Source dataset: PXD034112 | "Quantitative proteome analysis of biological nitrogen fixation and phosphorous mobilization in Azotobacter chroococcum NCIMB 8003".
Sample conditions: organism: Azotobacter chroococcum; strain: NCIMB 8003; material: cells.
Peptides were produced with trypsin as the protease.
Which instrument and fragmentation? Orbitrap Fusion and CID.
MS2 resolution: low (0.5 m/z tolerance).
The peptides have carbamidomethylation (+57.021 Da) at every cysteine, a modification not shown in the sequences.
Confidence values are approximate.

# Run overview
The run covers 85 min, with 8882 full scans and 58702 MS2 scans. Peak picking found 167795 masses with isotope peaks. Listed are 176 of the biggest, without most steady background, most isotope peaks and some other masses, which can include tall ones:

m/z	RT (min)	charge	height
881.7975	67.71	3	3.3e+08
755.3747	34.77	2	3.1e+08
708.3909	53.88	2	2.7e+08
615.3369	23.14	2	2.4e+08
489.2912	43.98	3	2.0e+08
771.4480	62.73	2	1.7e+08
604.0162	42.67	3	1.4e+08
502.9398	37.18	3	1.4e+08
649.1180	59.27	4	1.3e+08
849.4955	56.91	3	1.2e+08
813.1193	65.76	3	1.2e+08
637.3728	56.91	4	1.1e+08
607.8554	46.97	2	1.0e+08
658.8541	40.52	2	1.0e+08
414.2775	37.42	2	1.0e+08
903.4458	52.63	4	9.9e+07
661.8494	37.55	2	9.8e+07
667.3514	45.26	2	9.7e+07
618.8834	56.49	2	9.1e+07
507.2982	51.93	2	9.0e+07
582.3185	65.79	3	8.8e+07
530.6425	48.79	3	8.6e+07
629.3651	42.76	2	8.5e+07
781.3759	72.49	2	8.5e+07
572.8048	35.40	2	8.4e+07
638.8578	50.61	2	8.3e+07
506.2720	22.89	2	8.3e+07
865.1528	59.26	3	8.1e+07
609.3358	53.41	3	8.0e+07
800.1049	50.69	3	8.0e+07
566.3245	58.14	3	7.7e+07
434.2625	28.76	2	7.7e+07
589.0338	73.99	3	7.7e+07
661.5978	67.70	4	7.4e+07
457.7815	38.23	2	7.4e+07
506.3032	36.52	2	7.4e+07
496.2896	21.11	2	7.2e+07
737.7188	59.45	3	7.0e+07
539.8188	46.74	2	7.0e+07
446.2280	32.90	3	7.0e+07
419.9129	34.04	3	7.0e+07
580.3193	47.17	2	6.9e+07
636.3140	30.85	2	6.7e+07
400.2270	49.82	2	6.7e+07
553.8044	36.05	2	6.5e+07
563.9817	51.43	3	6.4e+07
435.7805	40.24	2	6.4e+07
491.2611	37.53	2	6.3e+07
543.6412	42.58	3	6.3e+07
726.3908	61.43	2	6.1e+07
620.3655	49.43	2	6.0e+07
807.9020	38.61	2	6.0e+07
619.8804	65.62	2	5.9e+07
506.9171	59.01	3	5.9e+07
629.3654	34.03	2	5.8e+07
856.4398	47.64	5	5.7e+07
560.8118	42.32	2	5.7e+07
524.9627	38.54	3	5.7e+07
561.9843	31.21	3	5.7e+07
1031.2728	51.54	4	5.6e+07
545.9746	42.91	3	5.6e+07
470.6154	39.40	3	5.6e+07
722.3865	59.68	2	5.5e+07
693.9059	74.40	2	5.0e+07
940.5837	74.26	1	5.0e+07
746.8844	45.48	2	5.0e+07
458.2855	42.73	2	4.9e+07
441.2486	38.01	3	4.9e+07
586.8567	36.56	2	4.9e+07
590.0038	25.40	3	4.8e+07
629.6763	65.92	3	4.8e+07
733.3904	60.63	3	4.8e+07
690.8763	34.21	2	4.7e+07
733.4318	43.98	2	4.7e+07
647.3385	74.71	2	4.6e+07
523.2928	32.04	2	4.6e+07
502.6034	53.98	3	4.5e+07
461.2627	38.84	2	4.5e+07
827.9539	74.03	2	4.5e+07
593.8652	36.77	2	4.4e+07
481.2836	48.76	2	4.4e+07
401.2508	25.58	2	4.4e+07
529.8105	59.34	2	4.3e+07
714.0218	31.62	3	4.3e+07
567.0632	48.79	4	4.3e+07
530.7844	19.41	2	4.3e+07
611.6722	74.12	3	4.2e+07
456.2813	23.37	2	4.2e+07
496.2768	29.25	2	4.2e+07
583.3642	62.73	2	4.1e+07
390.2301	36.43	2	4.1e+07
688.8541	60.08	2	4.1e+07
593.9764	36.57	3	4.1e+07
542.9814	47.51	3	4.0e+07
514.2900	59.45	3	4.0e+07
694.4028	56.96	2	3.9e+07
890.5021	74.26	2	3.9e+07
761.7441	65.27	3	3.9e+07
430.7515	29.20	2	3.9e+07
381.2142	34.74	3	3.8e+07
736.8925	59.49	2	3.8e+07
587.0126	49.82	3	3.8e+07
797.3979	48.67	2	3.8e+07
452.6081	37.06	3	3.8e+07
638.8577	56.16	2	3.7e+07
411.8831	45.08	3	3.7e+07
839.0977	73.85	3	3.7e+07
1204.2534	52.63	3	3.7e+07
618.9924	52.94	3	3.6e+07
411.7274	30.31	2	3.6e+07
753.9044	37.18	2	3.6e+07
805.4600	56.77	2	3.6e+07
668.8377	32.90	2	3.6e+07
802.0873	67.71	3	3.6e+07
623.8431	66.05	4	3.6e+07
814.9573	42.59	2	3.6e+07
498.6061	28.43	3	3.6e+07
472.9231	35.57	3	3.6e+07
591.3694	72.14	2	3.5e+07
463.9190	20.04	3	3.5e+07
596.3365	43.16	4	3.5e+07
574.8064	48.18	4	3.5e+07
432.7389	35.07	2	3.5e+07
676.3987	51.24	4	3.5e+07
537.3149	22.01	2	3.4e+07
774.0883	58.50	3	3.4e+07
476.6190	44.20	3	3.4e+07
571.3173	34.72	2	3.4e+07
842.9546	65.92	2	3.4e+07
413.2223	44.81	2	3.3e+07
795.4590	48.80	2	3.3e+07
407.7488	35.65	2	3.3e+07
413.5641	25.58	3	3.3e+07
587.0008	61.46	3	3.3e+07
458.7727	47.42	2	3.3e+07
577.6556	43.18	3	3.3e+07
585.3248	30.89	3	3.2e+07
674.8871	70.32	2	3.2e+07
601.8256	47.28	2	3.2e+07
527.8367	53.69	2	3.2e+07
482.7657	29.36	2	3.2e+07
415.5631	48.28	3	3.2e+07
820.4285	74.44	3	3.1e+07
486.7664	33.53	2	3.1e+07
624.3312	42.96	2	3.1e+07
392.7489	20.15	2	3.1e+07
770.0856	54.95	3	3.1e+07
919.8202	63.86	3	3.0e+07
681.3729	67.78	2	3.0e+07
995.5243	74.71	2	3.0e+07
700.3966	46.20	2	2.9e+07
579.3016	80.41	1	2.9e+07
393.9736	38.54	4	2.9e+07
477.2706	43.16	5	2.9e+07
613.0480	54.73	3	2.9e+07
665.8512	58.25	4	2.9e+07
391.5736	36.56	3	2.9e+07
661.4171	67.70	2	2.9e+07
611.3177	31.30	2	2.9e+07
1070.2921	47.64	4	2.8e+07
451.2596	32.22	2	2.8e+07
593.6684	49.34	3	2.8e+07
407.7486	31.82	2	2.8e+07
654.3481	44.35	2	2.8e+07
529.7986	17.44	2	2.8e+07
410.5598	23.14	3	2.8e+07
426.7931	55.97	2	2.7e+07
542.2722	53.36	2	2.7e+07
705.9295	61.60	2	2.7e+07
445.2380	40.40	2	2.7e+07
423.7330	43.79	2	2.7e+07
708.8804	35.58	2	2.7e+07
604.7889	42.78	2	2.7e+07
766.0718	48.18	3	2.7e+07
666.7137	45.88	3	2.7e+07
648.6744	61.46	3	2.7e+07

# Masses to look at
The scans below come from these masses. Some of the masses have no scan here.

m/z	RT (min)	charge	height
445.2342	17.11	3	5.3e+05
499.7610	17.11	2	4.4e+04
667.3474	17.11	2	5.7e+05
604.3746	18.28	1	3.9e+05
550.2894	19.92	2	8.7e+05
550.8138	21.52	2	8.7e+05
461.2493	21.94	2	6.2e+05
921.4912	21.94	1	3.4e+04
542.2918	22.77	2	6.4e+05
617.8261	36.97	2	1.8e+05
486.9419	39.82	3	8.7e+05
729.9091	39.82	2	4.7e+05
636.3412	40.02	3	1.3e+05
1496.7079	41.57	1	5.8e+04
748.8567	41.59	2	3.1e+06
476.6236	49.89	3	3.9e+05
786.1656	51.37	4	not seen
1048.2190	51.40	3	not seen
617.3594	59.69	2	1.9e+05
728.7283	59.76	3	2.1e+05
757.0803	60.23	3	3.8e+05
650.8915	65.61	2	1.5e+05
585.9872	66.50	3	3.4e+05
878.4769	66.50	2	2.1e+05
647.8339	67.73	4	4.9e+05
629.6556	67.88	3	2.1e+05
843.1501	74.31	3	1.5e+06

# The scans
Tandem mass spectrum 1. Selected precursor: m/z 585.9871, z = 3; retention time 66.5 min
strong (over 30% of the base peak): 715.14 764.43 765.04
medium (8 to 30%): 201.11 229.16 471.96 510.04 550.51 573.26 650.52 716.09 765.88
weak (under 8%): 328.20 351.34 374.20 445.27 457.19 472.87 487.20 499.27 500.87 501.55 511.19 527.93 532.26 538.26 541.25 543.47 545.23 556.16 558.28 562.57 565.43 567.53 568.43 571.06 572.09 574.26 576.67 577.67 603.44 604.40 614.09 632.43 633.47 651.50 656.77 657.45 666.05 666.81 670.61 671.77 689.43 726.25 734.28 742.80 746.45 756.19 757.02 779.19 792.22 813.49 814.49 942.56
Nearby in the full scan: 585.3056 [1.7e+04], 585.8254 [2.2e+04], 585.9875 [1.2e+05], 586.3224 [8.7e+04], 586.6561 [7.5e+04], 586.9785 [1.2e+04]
Candidate: DIVEEAVGEIKQAQAR
Conf.: 0.99
Marked peaks: 374.20 [y3], 445.27 [y4], 573.26 [y5], 500.87 [y9 2+], 550.51 [y10 2+], 650.52 [y12 2+], 715.14 [y13 2+], 764.43 [y14 2+], 510.04 [y14 3+], 328.20 [b3], 457.19 [b4], 813.49 [b8], 942.56 [b9], 471.96 [b9 2+], 201.11 [a2]

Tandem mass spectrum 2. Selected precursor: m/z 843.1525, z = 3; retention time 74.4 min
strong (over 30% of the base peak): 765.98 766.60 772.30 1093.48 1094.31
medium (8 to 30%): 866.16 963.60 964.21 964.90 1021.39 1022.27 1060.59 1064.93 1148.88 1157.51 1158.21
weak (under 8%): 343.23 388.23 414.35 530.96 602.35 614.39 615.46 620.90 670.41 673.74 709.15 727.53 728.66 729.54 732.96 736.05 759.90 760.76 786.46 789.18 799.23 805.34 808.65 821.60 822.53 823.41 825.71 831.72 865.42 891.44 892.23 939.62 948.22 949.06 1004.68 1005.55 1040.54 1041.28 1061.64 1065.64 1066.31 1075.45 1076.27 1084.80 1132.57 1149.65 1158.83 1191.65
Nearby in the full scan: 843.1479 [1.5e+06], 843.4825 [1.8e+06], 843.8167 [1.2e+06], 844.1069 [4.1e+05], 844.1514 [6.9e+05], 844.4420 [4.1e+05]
Candidate: DVQGSDPVSLIAYDKVLITVPAVK
Conf.: 0.99
Marked peaks: 414.35 [y4], 614.39 [y6], 727.53 [y7], 939.62 [y9], 709.15 [y13 2+], 963.60 [y18 2+], 1021.39 [y19 2+], 1064.93 [y20 2+], 1157.51 [y22 2+], 343.23 [b3], 602.35 [b6], 1093.48 [y21 2+ or b11-H2O], 615.46 [y6 iso1]

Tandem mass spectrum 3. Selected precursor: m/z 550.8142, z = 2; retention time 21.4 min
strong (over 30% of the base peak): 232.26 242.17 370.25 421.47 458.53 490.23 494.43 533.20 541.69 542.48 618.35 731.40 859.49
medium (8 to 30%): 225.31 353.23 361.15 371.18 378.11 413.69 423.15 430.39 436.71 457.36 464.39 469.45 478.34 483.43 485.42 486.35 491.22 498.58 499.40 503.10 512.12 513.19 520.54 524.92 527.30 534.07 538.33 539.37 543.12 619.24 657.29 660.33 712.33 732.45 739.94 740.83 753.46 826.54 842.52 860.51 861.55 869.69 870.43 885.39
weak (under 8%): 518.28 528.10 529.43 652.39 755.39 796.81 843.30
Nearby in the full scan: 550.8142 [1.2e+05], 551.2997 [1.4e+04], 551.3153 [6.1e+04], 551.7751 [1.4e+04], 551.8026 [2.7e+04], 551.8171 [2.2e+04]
Candidate: LQQLKEEGR
Conf.: 0.99
Marked peaks: 232.26 [y2], 361.15 [y3], 490.23 [y4], 618.35 [y5], 731.40 [y6], 859.49 [y7], 430.39 [y7 2+], 494.43 [y8 2+], 242.17 [b2], 370.25 [b3], 483.43 [b4], 353.23 [b3-NH3], 541.69 [parent-H2O 2+], 371.18 [b3 iso1], 491.22 [y4 iso1], 619.24 [y5 iso1], 732.45 [y6 iso1], 860.51 [y7 iso1]

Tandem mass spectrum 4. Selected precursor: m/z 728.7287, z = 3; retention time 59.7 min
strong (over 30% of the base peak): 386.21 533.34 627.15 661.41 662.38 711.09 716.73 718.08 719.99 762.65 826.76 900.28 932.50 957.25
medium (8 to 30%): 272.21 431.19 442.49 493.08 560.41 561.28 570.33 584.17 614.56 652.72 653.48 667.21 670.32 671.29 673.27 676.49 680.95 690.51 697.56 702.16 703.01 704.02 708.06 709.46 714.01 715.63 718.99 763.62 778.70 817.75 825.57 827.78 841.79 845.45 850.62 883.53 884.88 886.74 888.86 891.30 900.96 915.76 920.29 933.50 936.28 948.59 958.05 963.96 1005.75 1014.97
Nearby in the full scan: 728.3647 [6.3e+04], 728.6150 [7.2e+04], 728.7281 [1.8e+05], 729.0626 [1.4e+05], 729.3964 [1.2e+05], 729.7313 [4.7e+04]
Candidate: ELDKNPQLSGGLSIAQFNPR
Conf.: 0.99
Marked peaks: 272.21 [y2], 386.21 [y3], 533.34 [y4], 661.41 [y5], 845.45 [y7], 932.50 [y8], 570.33 [b11 2+], 627.15 [b12 2+], 670.32 [b13 2+], 762.65 [b15 2+], 826.76 [b16 2+], 900.28 [b17 2+], 957.25 [b18 2+], 1005.75 [b19 2+], 718.08 [b14-H2O 2+], 662.38 [y5 iso1], 933.50 [y8 iso1]

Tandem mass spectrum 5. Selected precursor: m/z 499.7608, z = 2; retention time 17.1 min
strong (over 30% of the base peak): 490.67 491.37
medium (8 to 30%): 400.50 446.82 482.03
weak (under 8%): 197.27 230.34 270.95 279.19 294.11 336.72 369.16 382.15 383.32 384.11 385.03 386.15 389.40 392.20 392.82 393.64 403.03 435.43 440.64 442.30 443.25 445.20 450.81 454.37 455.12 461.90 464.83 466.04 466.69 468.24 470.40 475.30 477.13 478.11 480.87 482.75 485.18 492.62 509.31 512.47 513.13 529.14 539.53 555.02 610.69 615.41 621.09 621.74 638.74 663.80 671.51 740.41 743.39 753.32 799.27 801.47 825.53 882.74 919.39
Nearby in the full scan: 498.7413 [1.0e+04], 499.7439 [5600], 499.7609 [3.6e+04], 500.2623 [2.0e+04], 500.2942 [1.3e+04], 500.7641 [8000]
Candidate: not identified

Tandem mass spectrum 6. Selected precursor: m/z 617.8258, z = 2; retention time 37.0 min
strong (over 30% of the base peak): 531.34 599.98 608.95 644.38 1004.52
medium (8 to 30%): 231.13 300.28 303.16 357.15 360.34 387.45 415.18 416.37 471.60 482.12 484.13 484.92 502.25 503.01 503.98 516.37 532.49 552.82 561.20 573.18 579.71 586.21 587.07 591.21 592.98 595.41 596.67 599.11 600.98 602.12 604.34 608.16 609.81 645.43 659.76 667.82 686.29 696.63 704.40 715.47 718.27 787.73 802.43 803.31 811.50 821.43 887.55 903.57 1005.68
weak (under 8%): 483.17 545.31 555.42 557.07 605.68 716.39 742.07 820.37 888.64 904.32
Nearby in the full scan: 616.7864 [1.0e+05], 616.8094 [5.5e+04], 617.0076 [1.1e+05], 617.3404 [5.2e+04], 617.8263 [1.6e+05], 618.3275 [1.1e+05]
Candidate: TETTSAIDIQR
Conf.: 0.99
Marked peaks: 303.16 [y2], 416.37 [y3], 531.34 [y4], 644.38 [y5], 715.47 [y6], 802.43 [y7], 903.57 [y8], 1004.52 [y9], 503.01 [y9 2+], 231.13 [b2], 591.21 [b6], 704.40 [b7], 415.18 [b4-H2O], 502.25 [b5-H2O], 573.18 [b6-H2O], 686.29 [b7-H2O], 608.95 [parent-H2O 2+], 645.43 [y5 iso1], 716.39 [y6 iso1], 803.31 [y7 iso1], 1005.68 [y9 iso1]

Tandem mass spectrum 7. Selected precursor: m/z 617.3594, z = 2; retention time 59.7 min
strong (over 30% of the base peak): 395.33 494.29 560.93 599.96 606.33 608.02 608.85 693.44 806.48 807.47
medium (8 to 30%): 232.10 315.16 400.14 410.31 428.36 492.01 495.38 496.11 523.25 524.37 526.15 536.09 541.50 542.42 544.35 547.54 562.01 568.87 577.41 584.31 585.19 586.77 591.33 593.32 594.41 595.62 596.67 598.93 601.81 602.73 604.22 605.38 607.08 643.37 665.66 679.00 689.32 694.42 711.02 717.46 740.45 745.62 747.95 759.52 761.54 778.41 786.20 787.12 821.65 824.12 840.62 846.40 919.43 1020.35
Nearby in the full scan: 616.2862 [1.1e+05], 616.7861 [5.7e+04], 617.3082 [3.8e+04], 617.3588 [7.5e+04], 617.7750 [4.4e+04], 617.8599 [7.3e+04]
Candidate: LGGSILAQVYGR
Conf.: 0.99
Marked peaks: 232.10 [y2], 395.33 [y3], 494.29 [y4], 693.44 [y6], 806.48 [y7], 560.93 [y11 2+], 315.16 [b4], 428.36 [b5], 541.50 [b6], 740.45 [b8], 605.38 [y5-NH3], 410.31 [b5-H2O], 594.41 [b7-H2O], 821.65 [b9-H2O], 608.02 [parent-H2O 2+], 495.38 [y4 iso1], 542.42 [b6 iso1], 694.42 [y6 iso1], 807.47 [y7 iso1]

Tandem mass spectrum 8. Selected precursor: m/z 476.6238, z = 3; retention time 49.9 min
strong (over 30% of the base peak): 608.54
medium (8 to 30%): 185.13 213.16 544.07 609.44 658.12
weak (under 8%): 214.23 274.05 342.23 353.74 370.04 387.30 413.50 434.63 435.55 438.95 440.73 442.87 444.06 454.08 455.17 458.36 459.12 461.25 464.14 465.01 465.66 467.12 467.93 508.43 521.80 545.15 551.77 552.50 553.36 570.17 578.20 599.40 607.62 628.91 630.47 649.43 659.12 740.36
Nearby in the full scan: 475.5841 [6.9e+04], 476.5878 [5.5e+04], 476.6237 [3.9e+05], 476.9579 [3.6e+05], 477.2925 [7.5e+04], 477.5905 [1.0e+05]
Candidate: IVEAFAALRAPAAK
Conf.: 0.95
Marked peaks: 508.43 [y10 2+], 544.07 [y11 2+], 608.54 [y12 2+], 658.12 [y13 2+], 213.16 [b2], 185.13 [a2]

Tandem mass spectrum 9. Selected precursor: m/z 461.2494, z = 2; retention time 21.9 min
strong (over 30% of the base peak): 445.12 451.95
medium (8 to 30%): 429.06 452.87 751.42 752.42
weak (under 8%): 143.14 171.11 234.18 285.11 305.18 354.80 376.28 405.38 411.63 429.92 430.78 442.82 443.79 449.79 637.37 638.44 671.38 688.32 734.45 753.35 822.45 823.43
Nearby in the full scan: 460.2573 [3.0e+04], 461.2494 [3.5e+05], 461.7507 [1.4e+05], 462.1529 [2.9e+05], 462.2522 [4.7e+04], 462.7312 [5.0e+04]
Candidate: VANGQFASK
Conf.: 0.99
Marked peaks: 234.18 [y2], 305.18 [y3], 637.37 [y6], 751.42 [y7], 376.28 [y7 2+], 822.45 [y8], 171.11 [b2], 688.32 [b7], 143.14 [a2], 451.95 [parent-H2O 2+], 638.44 [y6 iso1], 752.42 [y7 iso1], 823.43 [y8 iso1]

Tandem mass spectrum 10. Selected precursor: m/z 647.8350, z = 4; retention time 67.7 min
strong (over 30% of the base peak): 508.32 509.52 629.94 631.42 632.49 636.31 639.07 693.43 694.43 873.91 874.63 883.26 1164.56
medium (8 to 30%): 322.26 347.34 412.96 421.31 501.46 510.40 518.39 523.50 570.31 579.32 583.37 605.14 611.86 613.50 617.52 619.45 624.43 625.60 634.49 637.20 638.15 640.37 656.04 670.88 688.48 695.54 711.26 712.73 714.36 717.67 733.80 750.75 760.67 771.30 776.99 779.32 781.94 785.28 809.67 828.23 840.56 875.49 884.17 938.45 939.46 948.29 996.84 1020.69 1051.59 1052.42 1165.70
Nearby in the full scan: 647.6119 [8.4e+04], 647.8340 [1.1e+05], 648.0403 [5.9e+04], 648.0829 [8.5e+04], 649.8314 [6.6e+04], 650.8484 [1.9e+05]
Candidate: EFAAEHGDVILKPLDEMGGASVFR
Conf.: 0.90
Marked peaks: 322.26 [y2], 421.31 [y3], 508.32 [y4], 579.32 [y5], 636.31 [y6], 693.43 [y7], 347.34 [y7 2+], 412.96 [y8 2+], 760.67 [y14 2+], 656.04 [b12 2+], 883.26 [b16 2+], 938.45 [b9-H2O], 714.36 [a7], 1164.56 [b11-H2O or y11-NH3], 637.20 [y6 iso1], 694.43 [y7 iso1]

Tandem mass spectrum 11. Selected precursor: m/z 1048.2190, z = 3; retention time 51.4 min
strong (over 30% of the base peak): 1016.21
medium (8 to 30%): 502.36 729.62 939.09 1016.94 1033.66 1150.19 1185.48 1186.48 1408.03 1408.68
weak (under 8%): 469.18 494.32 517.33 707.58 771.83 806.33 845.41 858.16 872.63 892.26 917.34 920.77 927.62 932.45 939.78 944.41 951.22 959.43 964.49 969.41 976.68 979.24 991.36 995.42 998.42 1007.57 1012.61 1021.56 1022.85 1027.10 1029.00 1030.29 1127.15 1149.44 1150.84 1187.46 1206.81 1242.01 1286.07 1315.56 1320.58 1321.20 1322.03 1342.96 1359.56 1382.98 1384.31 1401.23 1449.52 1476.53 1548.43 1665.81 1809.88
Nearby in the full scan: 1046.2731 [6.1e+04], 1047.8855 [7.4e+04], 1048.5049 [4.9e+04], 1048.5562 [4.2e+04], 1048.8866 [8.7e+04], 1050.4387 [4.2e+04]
Candidate: TLLPFSGKPYRPSPAQSEPETQLDAGQAR via the M+1 peak
Conf.: 0.98
Marked peaks: 502.36 [y5], 959.43 [y9], 1185.48 [y11], 1408.03 [y26 2+], 939.09 [y26 3+], 979.24 [b18 2+], 1206.81 [b22 2+], 1320.58 [b24 2+]

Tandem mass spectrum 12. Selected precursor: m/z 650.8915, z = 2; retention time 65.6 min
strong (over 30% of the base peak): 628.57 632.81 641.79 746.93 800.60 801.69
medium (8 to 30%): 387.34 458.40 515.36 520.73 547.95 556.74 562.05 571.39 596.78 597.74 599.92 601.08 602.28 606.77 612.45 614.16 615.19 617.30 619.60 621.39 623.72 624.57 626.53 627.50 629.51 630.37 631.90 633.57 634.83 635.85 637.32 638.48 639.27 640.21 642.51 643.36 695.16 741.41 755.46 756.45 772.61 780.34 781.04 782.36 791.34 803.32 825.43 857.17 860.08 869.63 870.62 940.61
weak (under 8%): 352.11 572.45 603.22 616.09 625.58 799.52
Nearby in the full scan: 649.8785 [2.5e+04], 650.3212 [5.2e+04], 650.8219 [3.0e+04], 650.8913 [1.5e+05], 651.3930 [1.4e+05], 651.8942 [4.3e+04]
Candidate: STTAANLALALVR
Conf.: 0.90
Marked peaks: 387.34 [y3], 458.40 [y4], 571.39 [y5], 755.46 [y7], 869.63 [y8], 940.61 [y9], 825.43 [b9-H2O], 641.79 [parent-H2O 2+], 572.45 [y5 iso1]

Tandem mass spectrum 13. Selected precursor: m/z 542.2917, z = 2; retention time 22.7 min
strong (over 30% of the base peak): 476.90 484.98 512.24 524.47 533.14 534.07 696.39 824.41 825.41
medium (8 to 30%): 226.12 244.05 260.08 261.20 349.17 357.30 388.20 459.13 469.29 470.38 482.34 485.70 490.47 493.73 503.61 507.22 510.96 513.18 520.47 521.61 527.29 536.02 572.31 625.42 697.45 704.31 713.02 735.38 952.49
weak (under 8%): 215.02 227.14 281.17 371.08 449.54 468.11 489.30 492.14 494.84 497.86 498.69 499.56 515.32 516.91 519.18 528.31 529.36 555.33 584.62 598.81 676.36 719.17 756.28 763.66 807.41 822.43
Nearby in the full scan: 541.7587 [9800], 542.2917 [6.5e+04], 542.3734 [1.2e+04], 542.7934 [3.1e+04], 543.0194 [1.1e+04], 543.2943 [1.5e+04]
Candidate: MKQALYSSR
Conf.: 0.75
Other candidates: MKQAIYSSR 0.25
The I/L forms fit the peaks equally well.
Marked peaks for the leading candidate: 349.17 [y3], 512.24 [y4], 625.42 [y5], 696.39 [y6], 824.41 [y7], 952.49 [y8], 476.90 [y8 2+], 260.08 [b2], 388.20 [b3], 459.13 [b4], 572.31 [b5], 735.38 [b6], 822.43 [b7], 244.05 [y2-H2O], 807.41 [y7-NH3], 371.08 [b3-NH3], 555.33 [b5-NH3], 533.14 [parent-H2O 2+], 513.18 [y4 iso1], 697.45 [y6 iso1], 825.41 [y7 iso1]

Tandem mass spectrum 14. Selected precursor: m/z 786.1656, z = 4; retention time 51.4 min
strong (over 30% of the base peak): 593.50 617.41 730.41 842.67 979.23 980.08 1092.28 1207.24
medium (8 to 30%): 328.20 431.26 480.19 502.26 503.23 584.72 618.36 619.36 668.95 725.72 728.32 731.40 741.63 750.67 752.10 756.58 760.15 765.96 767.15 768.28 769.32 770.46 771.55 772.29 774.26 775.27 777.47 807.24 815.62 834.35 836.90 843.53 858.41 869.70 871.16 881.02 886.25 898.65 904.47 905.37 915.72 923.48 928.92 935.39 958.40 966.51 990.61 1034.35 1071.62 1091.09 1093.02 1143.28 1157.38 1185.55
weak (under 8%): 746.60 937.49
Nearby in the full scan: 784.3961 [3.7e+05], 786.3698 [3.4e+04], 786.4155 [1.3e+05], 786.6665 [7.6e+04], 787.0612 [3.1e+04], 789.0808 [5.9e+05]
Candidate: TLLPFSGKPYRPSPAQSEPETQLDAGQAR
Conf.: 0.99
Marked peaks: 431.26 [y4], 502.26 [y5], 617.41 [y6], 730.41 [y7], 858.41 [y8], 1185.55 [y11], 593.50 [y11 2+], 328.20 [b3], 771.55 [b14 2+], 807.24 [b15 2+], 871.16 [b16 2+], 979.23 [b18 2+], 1092.28 [b20 2+], 842.67 [b23 3+], 503.23 [y5 iso1], 618.36 [y6 iso1], 731.40 [y7 iso1]

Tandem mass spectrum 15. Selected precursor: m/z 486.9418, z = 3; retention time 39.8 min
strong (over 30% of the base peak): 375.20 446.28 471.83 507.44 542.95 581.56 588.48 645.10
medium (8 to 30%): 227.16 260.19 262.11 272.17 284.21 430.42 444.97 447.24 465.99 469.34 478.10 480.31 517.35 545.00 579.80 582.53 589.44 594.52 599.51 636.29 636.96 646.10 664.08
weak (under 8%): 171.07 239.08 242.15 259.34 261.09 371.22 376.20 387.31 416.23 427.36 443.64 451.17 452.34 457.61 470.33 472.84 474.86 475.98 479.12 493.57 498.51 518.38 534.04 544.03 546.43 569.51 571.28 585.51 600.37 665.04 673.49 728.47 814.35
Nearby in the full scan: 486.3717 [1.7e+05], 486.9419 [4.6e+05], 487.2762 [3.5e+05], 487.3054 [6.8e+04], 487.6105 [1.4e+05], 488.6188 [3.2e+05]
Candidate: GLISEADKQAALSR
Conf.: 0.99
Marked peaks: 262.11 [y2], 375.20 [y3], 446.28 [y4], 517.35 [y5], 387.31 [y7 2+], 444.97 [y8 2+], 480.31 [y9 2+], 545.00 [y10 2+], 588.48 [y11 2+], 645.10 [y12 2+], 430.42 [y12 3+], 171.07 [b2], 284.21 [b3], 371.22 [b4], 571.28 [b6], 814.35 [b8], 471.83 [b9 2+], 507.44 [b10 2+], 542.95 [b11 2+], 599.51 [b12 2+], 376.20 [y3 iso1], 447.24 [y4 iso1], 518.38 [y5 iso1]

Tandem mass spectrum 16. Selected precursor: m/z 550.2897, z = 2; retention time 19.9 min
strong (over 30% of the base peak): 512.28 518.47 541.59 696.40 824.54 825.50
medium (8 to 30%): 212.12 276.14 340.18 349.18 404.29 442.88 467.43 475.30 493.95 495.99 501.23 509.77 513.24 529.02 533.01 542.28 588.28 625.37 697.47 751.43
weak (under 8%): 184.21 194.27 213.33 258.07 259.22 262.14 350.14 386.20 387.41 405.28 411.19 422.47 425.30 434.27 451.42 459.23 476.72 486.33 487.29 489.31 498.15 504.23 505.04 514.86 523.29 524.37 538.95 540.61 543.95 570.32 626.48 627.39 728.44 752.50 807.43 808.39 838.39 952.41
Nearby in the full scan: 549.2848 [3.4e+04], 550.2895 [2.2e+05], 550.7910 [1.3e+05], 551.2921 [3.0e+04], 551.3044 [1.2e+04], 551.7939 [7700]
Candidate: M(ox)KQALYSSR
Conf.: 0.75
Other candidates: M(ox)KQAIYSSR 0.25
The I/L forms fit the peaks equally well.
Marked peaks for the leading candidate: 262.14 [y2], 349.18 [y3], 512.28 [y4], 625.37 [y5], 696.40 [y6], 824.54 [y7], 276.14 [b2], 404.29 [b3], 475.30 [b4], 588.28 [b5], 751.43 [b6], 838.39 [b7], 807.43 [y7-NH3], 258.07 [b2-H2O], 259.22 [b2-NH3], 386.20 [b3-H2O], 570.32 [b5-H2O], 541.59 [parent-H2O 2+], 350.14 [y3 iso1], 405.28 [b3 iso1], 513.24 [y4 iso1], 626.48 [y5 iso1], 697.47 [y6 iso1], 752.50 [b6 iso1], 808.39 [y7-NH3 iso1], 825.50 [y7 iso1]

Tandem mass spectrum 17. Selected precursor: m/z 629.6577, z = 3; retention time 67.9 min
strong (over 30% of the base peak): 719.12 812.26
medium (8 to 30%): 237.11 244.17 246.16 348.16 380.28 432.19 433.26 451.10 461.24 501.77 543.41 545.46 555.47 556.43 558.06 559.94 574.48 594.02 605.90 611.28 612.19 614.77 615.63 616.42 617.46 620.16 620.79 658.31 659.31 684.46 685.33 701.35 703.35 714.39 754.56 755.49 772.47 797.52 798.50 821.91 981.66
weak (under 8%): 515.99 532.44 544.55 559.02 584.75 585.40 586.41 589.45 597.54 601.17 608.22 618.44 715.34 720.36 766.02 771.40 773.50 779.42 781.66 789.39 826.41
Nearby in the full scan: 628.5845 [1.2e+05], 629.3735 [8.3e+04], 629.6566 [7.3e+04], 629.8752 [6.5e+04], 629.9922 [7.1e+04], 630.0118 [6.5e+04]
Candidate: TYDAPFEKYLNLADAR
Conf.: 0.99
Marked peaks: 246.16 [y2], 432.19 [y4], 545.46 [y5], 659.31 [y6], 772.47 [y7], 532.44 [y9 2+], 719.12 [y12 2+], 754.56 [y13 2+], 812.26 [y14 2+], 380.28 [b3], 451.10 [b4], 614.77 [b10 2+], 605.90 [b10-H2O 2+], 237.11 [a2], 773.50 [y7 iso1]

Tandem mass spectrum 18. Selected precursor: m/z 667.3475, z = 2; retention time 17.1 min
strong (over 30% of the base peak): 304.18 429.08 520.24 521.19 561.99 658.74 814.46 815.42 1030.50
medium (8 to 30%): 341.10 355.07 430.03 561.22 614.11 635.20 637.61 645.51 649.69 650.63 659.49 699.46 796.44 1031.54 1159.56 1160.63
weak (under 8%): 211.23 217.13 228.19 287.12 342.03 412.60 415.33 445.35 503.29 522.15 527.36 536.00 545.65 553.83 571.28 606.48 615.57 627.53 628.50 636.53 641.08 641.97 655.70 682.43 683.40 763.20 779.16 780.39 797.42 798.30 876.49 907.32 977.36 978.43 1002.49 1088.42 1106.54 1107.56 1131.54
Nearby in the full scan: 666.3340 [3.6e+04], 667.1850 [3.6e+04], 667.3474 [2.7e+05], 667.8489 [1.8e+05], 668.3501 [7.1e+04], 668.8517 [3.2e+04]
Candidate: ARETLKDSEER
Conf.: 0.99
Marked peaks: 304.18 [y2], 520.24 [y4], 635.20 [y5], 876.49 [y7], 1106.54 [y9], 553.83 [y9 2+], 228.19 [b2], 571.28 [b5], 699.46 [b6], 814.46 [b7], 1030.50 [b9], 1159.56 [b10], 287.12 [y2-NH3], 503.29 [y4-NH3], 211.23 [b2-NH3], 682.43 [b6-NH3], 796.44 [b7-H2O], 1002.49 [a9], 1131.54 [a10], 658.74 [parent-H2O 2+], 521.19 [y4 iso1], 815.42 [b7 iso1], 1031.54 [b9 iso1], 1107.56 [y9 iso1], 1160.63 [b10 iso1]

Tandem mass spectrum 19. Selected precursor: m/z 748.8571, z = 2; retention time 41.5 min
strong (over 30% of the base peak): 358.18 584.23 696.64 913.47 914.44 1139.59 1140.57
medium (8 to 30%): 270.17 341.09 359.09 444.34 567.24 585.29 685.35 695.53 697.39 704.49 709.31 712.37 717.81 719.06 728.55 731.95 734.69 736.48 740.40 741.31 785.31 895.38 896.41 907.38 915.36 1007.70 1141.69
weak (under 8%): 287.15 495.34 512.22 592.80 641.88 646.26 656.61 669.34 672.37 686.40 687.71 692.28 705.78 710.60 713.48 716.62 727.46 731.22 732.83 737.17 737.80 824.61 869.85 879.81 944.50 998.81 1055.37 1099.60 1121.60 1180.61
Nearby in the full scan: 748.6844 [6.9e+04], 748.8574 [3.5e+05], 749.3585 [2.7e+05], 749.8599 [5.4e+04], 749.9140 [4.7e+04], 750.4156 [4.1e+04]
Candidate: LPTASEGEQPEPGNA
Conf.: 0.90
Marked peaks: 358.18 [y4], 584.23 [y6], 712.37 [y7], 785.31 [b8], 913.47 [b9], 1139.59 [b11], 341.09 [y4-NH3], 567.24 [y6-NH3], 895.38 [b9-H2O], 896.41 [b9-NH3], 1121.60 [b11-H2O], 359.09 [y4 iso1], 585.29 [y6 iso1], 713.48 [y7 iso1], 914.44 [b9 iso1], 1140.57 [b11 iso1]

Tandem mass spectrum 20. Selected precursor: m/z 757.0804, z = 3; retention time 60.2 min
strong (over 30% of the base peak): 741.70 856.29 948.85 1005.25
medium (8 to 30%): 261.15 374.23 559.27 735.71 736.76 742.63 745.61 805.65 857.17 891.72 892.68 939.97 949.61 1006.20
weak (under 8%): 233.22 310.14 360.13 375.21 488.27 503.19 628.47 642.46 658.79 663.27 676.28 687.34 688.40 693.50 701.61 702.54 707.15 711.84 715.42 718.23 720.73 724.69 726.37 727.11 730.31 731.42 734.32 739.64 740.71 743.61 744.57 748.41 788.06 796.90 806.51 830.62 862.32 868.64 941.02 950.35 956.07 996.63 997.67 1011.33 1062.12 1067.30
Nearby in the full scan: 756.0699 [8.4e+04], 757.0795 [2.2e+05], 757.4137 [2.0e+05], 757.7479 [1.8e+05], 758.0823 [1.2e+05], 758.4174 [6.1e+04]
Candidate: M(ox)LINATQPEELRVALVDGQR
Conf.: 0.99
Marked peaks: 360.13 [y3], 687.34 [y6], 628.47 [y11 2+], 741.70 [y13 2+], 805.65 [y14 2+], 856.29 [y15 2+], 891.72 [y16 2+], 948.85 [y17 2+], 1005.25 [y18 2+], 261.15 [b2], 374.23 [b3], 488.27 [b4], 559.27 [b5], 233.22 [a2], 939.97 [y17-NH3 2+ or y17-H2O 2+], 375.21 [b3 iso1]

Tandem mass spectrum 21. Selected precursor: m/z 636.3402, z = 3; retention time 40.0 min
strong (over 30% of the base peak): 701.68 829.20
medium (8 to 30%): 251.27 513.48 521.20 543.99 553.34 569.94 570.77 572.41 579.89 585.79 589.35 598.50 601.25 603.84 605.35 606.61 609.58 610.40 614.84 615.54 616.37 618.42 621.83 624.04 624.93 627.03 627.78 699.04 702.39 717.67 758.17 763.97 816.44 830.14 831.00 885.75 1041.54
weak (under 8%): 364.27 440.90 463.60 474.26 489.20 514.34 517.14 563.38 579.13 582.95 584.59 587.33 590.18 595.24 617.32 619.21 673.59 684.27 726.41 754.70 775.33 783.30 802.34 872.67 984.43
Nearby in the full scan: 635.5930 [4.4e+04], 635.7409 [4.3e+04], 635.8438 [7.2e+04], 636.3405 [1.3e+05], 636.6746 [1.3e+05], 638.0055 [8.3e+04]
Candidate: HIMEINKGPLGNEEVAR
Conf.: 0.99
Marked peaks: 474.26 [y4], 984.43 [y9], 1041.54 [y10], 521.20 [y10 2+], 585.79 [y11 2+], 699.04 [y13 2+], 829.20 [y15 2+], 553.34 [y15 3+], 885.75 [y16 2+], 251.27 [b2], 717.67 [b13 2+], 364.27 [b3-H2O]

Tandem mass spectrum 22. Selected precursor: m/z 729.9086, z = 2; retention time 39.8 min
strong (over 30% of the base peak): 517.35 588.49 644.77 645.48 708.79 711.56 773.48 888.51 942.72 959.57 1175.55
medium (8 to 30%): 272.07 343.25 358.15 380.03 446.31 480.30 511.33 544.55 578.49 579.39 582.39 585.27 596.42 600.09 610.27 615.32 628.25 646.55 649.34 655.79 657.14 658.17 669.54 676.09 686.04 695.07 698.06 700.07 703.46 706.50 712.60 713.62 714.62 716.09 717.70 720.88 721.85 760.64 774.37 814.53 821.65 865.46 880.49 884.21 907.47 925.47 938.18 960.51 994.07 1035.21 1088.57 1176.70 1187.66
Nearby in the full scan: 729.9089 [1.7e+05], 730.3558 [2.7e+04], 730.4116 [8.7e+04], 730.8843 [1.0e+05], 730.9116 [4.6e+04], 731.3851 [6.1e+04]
The same neutral mass as scan 15, at another charge and at about the same time. Shared peaks include scan 15's b8, y4, y5, y9 2+, y11 2+ and y12 2+.
Candidate: GLISEADKQAALSR
Conf.: 0.99
Marked peaks: 446.31 [y4], 517.35 [y5], 645.48 [y6], 773.48 [y7], 888.51 [y8], 959.57 [y9], 480.30 [y9 2+], 1088.57 [y10], 1175.55 [y11], 588.49 [y11 2+], 644.77 [y12 2+], 814.53 [b8], 925.47 [b9-NH3], 343.25 [a4], 720.88 [parent-H2O 2+], 646.55 [y6 iso1], 774.37 [y7 iso1], 960.51 [y9 iso1], 1176.70 [y11 iso1]

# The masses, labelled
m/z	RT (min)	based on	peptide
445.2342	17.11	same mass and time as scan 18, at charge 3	ARETLKDSEER
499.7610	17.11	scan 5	unknown
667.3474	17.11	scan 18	ARETLKDSEER
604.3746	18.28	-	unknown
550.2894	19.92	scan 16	M(ox)KQALYSSR (I or L uncertain)
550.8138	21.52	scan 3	LQQLKEEGR
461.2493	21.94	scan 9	VANGQFASK
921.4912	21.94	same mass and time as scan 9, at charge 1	VANGQFASK
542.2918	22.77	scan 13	MKQALYSSR (I or L uncertain)
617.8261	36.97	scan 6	TETTSAIDIQR
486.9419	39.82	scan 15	GLISEADKQAALSR
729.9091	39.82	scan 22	GLISEADKQAALSR
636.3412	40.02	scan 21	HIMEINKGPLGNEEVAR
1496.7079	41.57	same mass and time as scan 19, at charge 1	LPTASEGEQPEPGNA
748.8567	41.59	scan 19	LPTASEGEQPEPGNA
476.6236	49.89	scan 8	IVEAFAALRAPAAK
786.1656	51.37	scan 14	TLLPFSGKPYRPSPAQSEPETQLDAGQAR
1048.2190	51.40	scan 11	TLLPFSGKPYRPSPAQSEPETQLDAGQAR via the M+1 peak
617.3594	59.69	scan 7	LGGSILAQVYGR
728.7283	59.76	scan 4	ELDKNPQLSGGLSIAQFNPR
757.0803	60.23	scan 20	M(ox)LINATQPEELRVALVDGQR
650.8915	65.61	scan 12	STTAANLALALVR
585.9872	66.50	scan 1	DIVEEAVGEIKQAQAR
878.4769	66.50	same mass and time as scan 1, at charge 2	DIVEEAVGEIKQAQAR
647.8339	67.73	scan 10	EFAAEHGDVILKPLDEMGGASVFR
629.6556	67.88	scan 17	TYDAPFEKYLNLADAR
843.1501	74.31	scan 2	DVQGSDPVSLIAYDKVLITVPAVK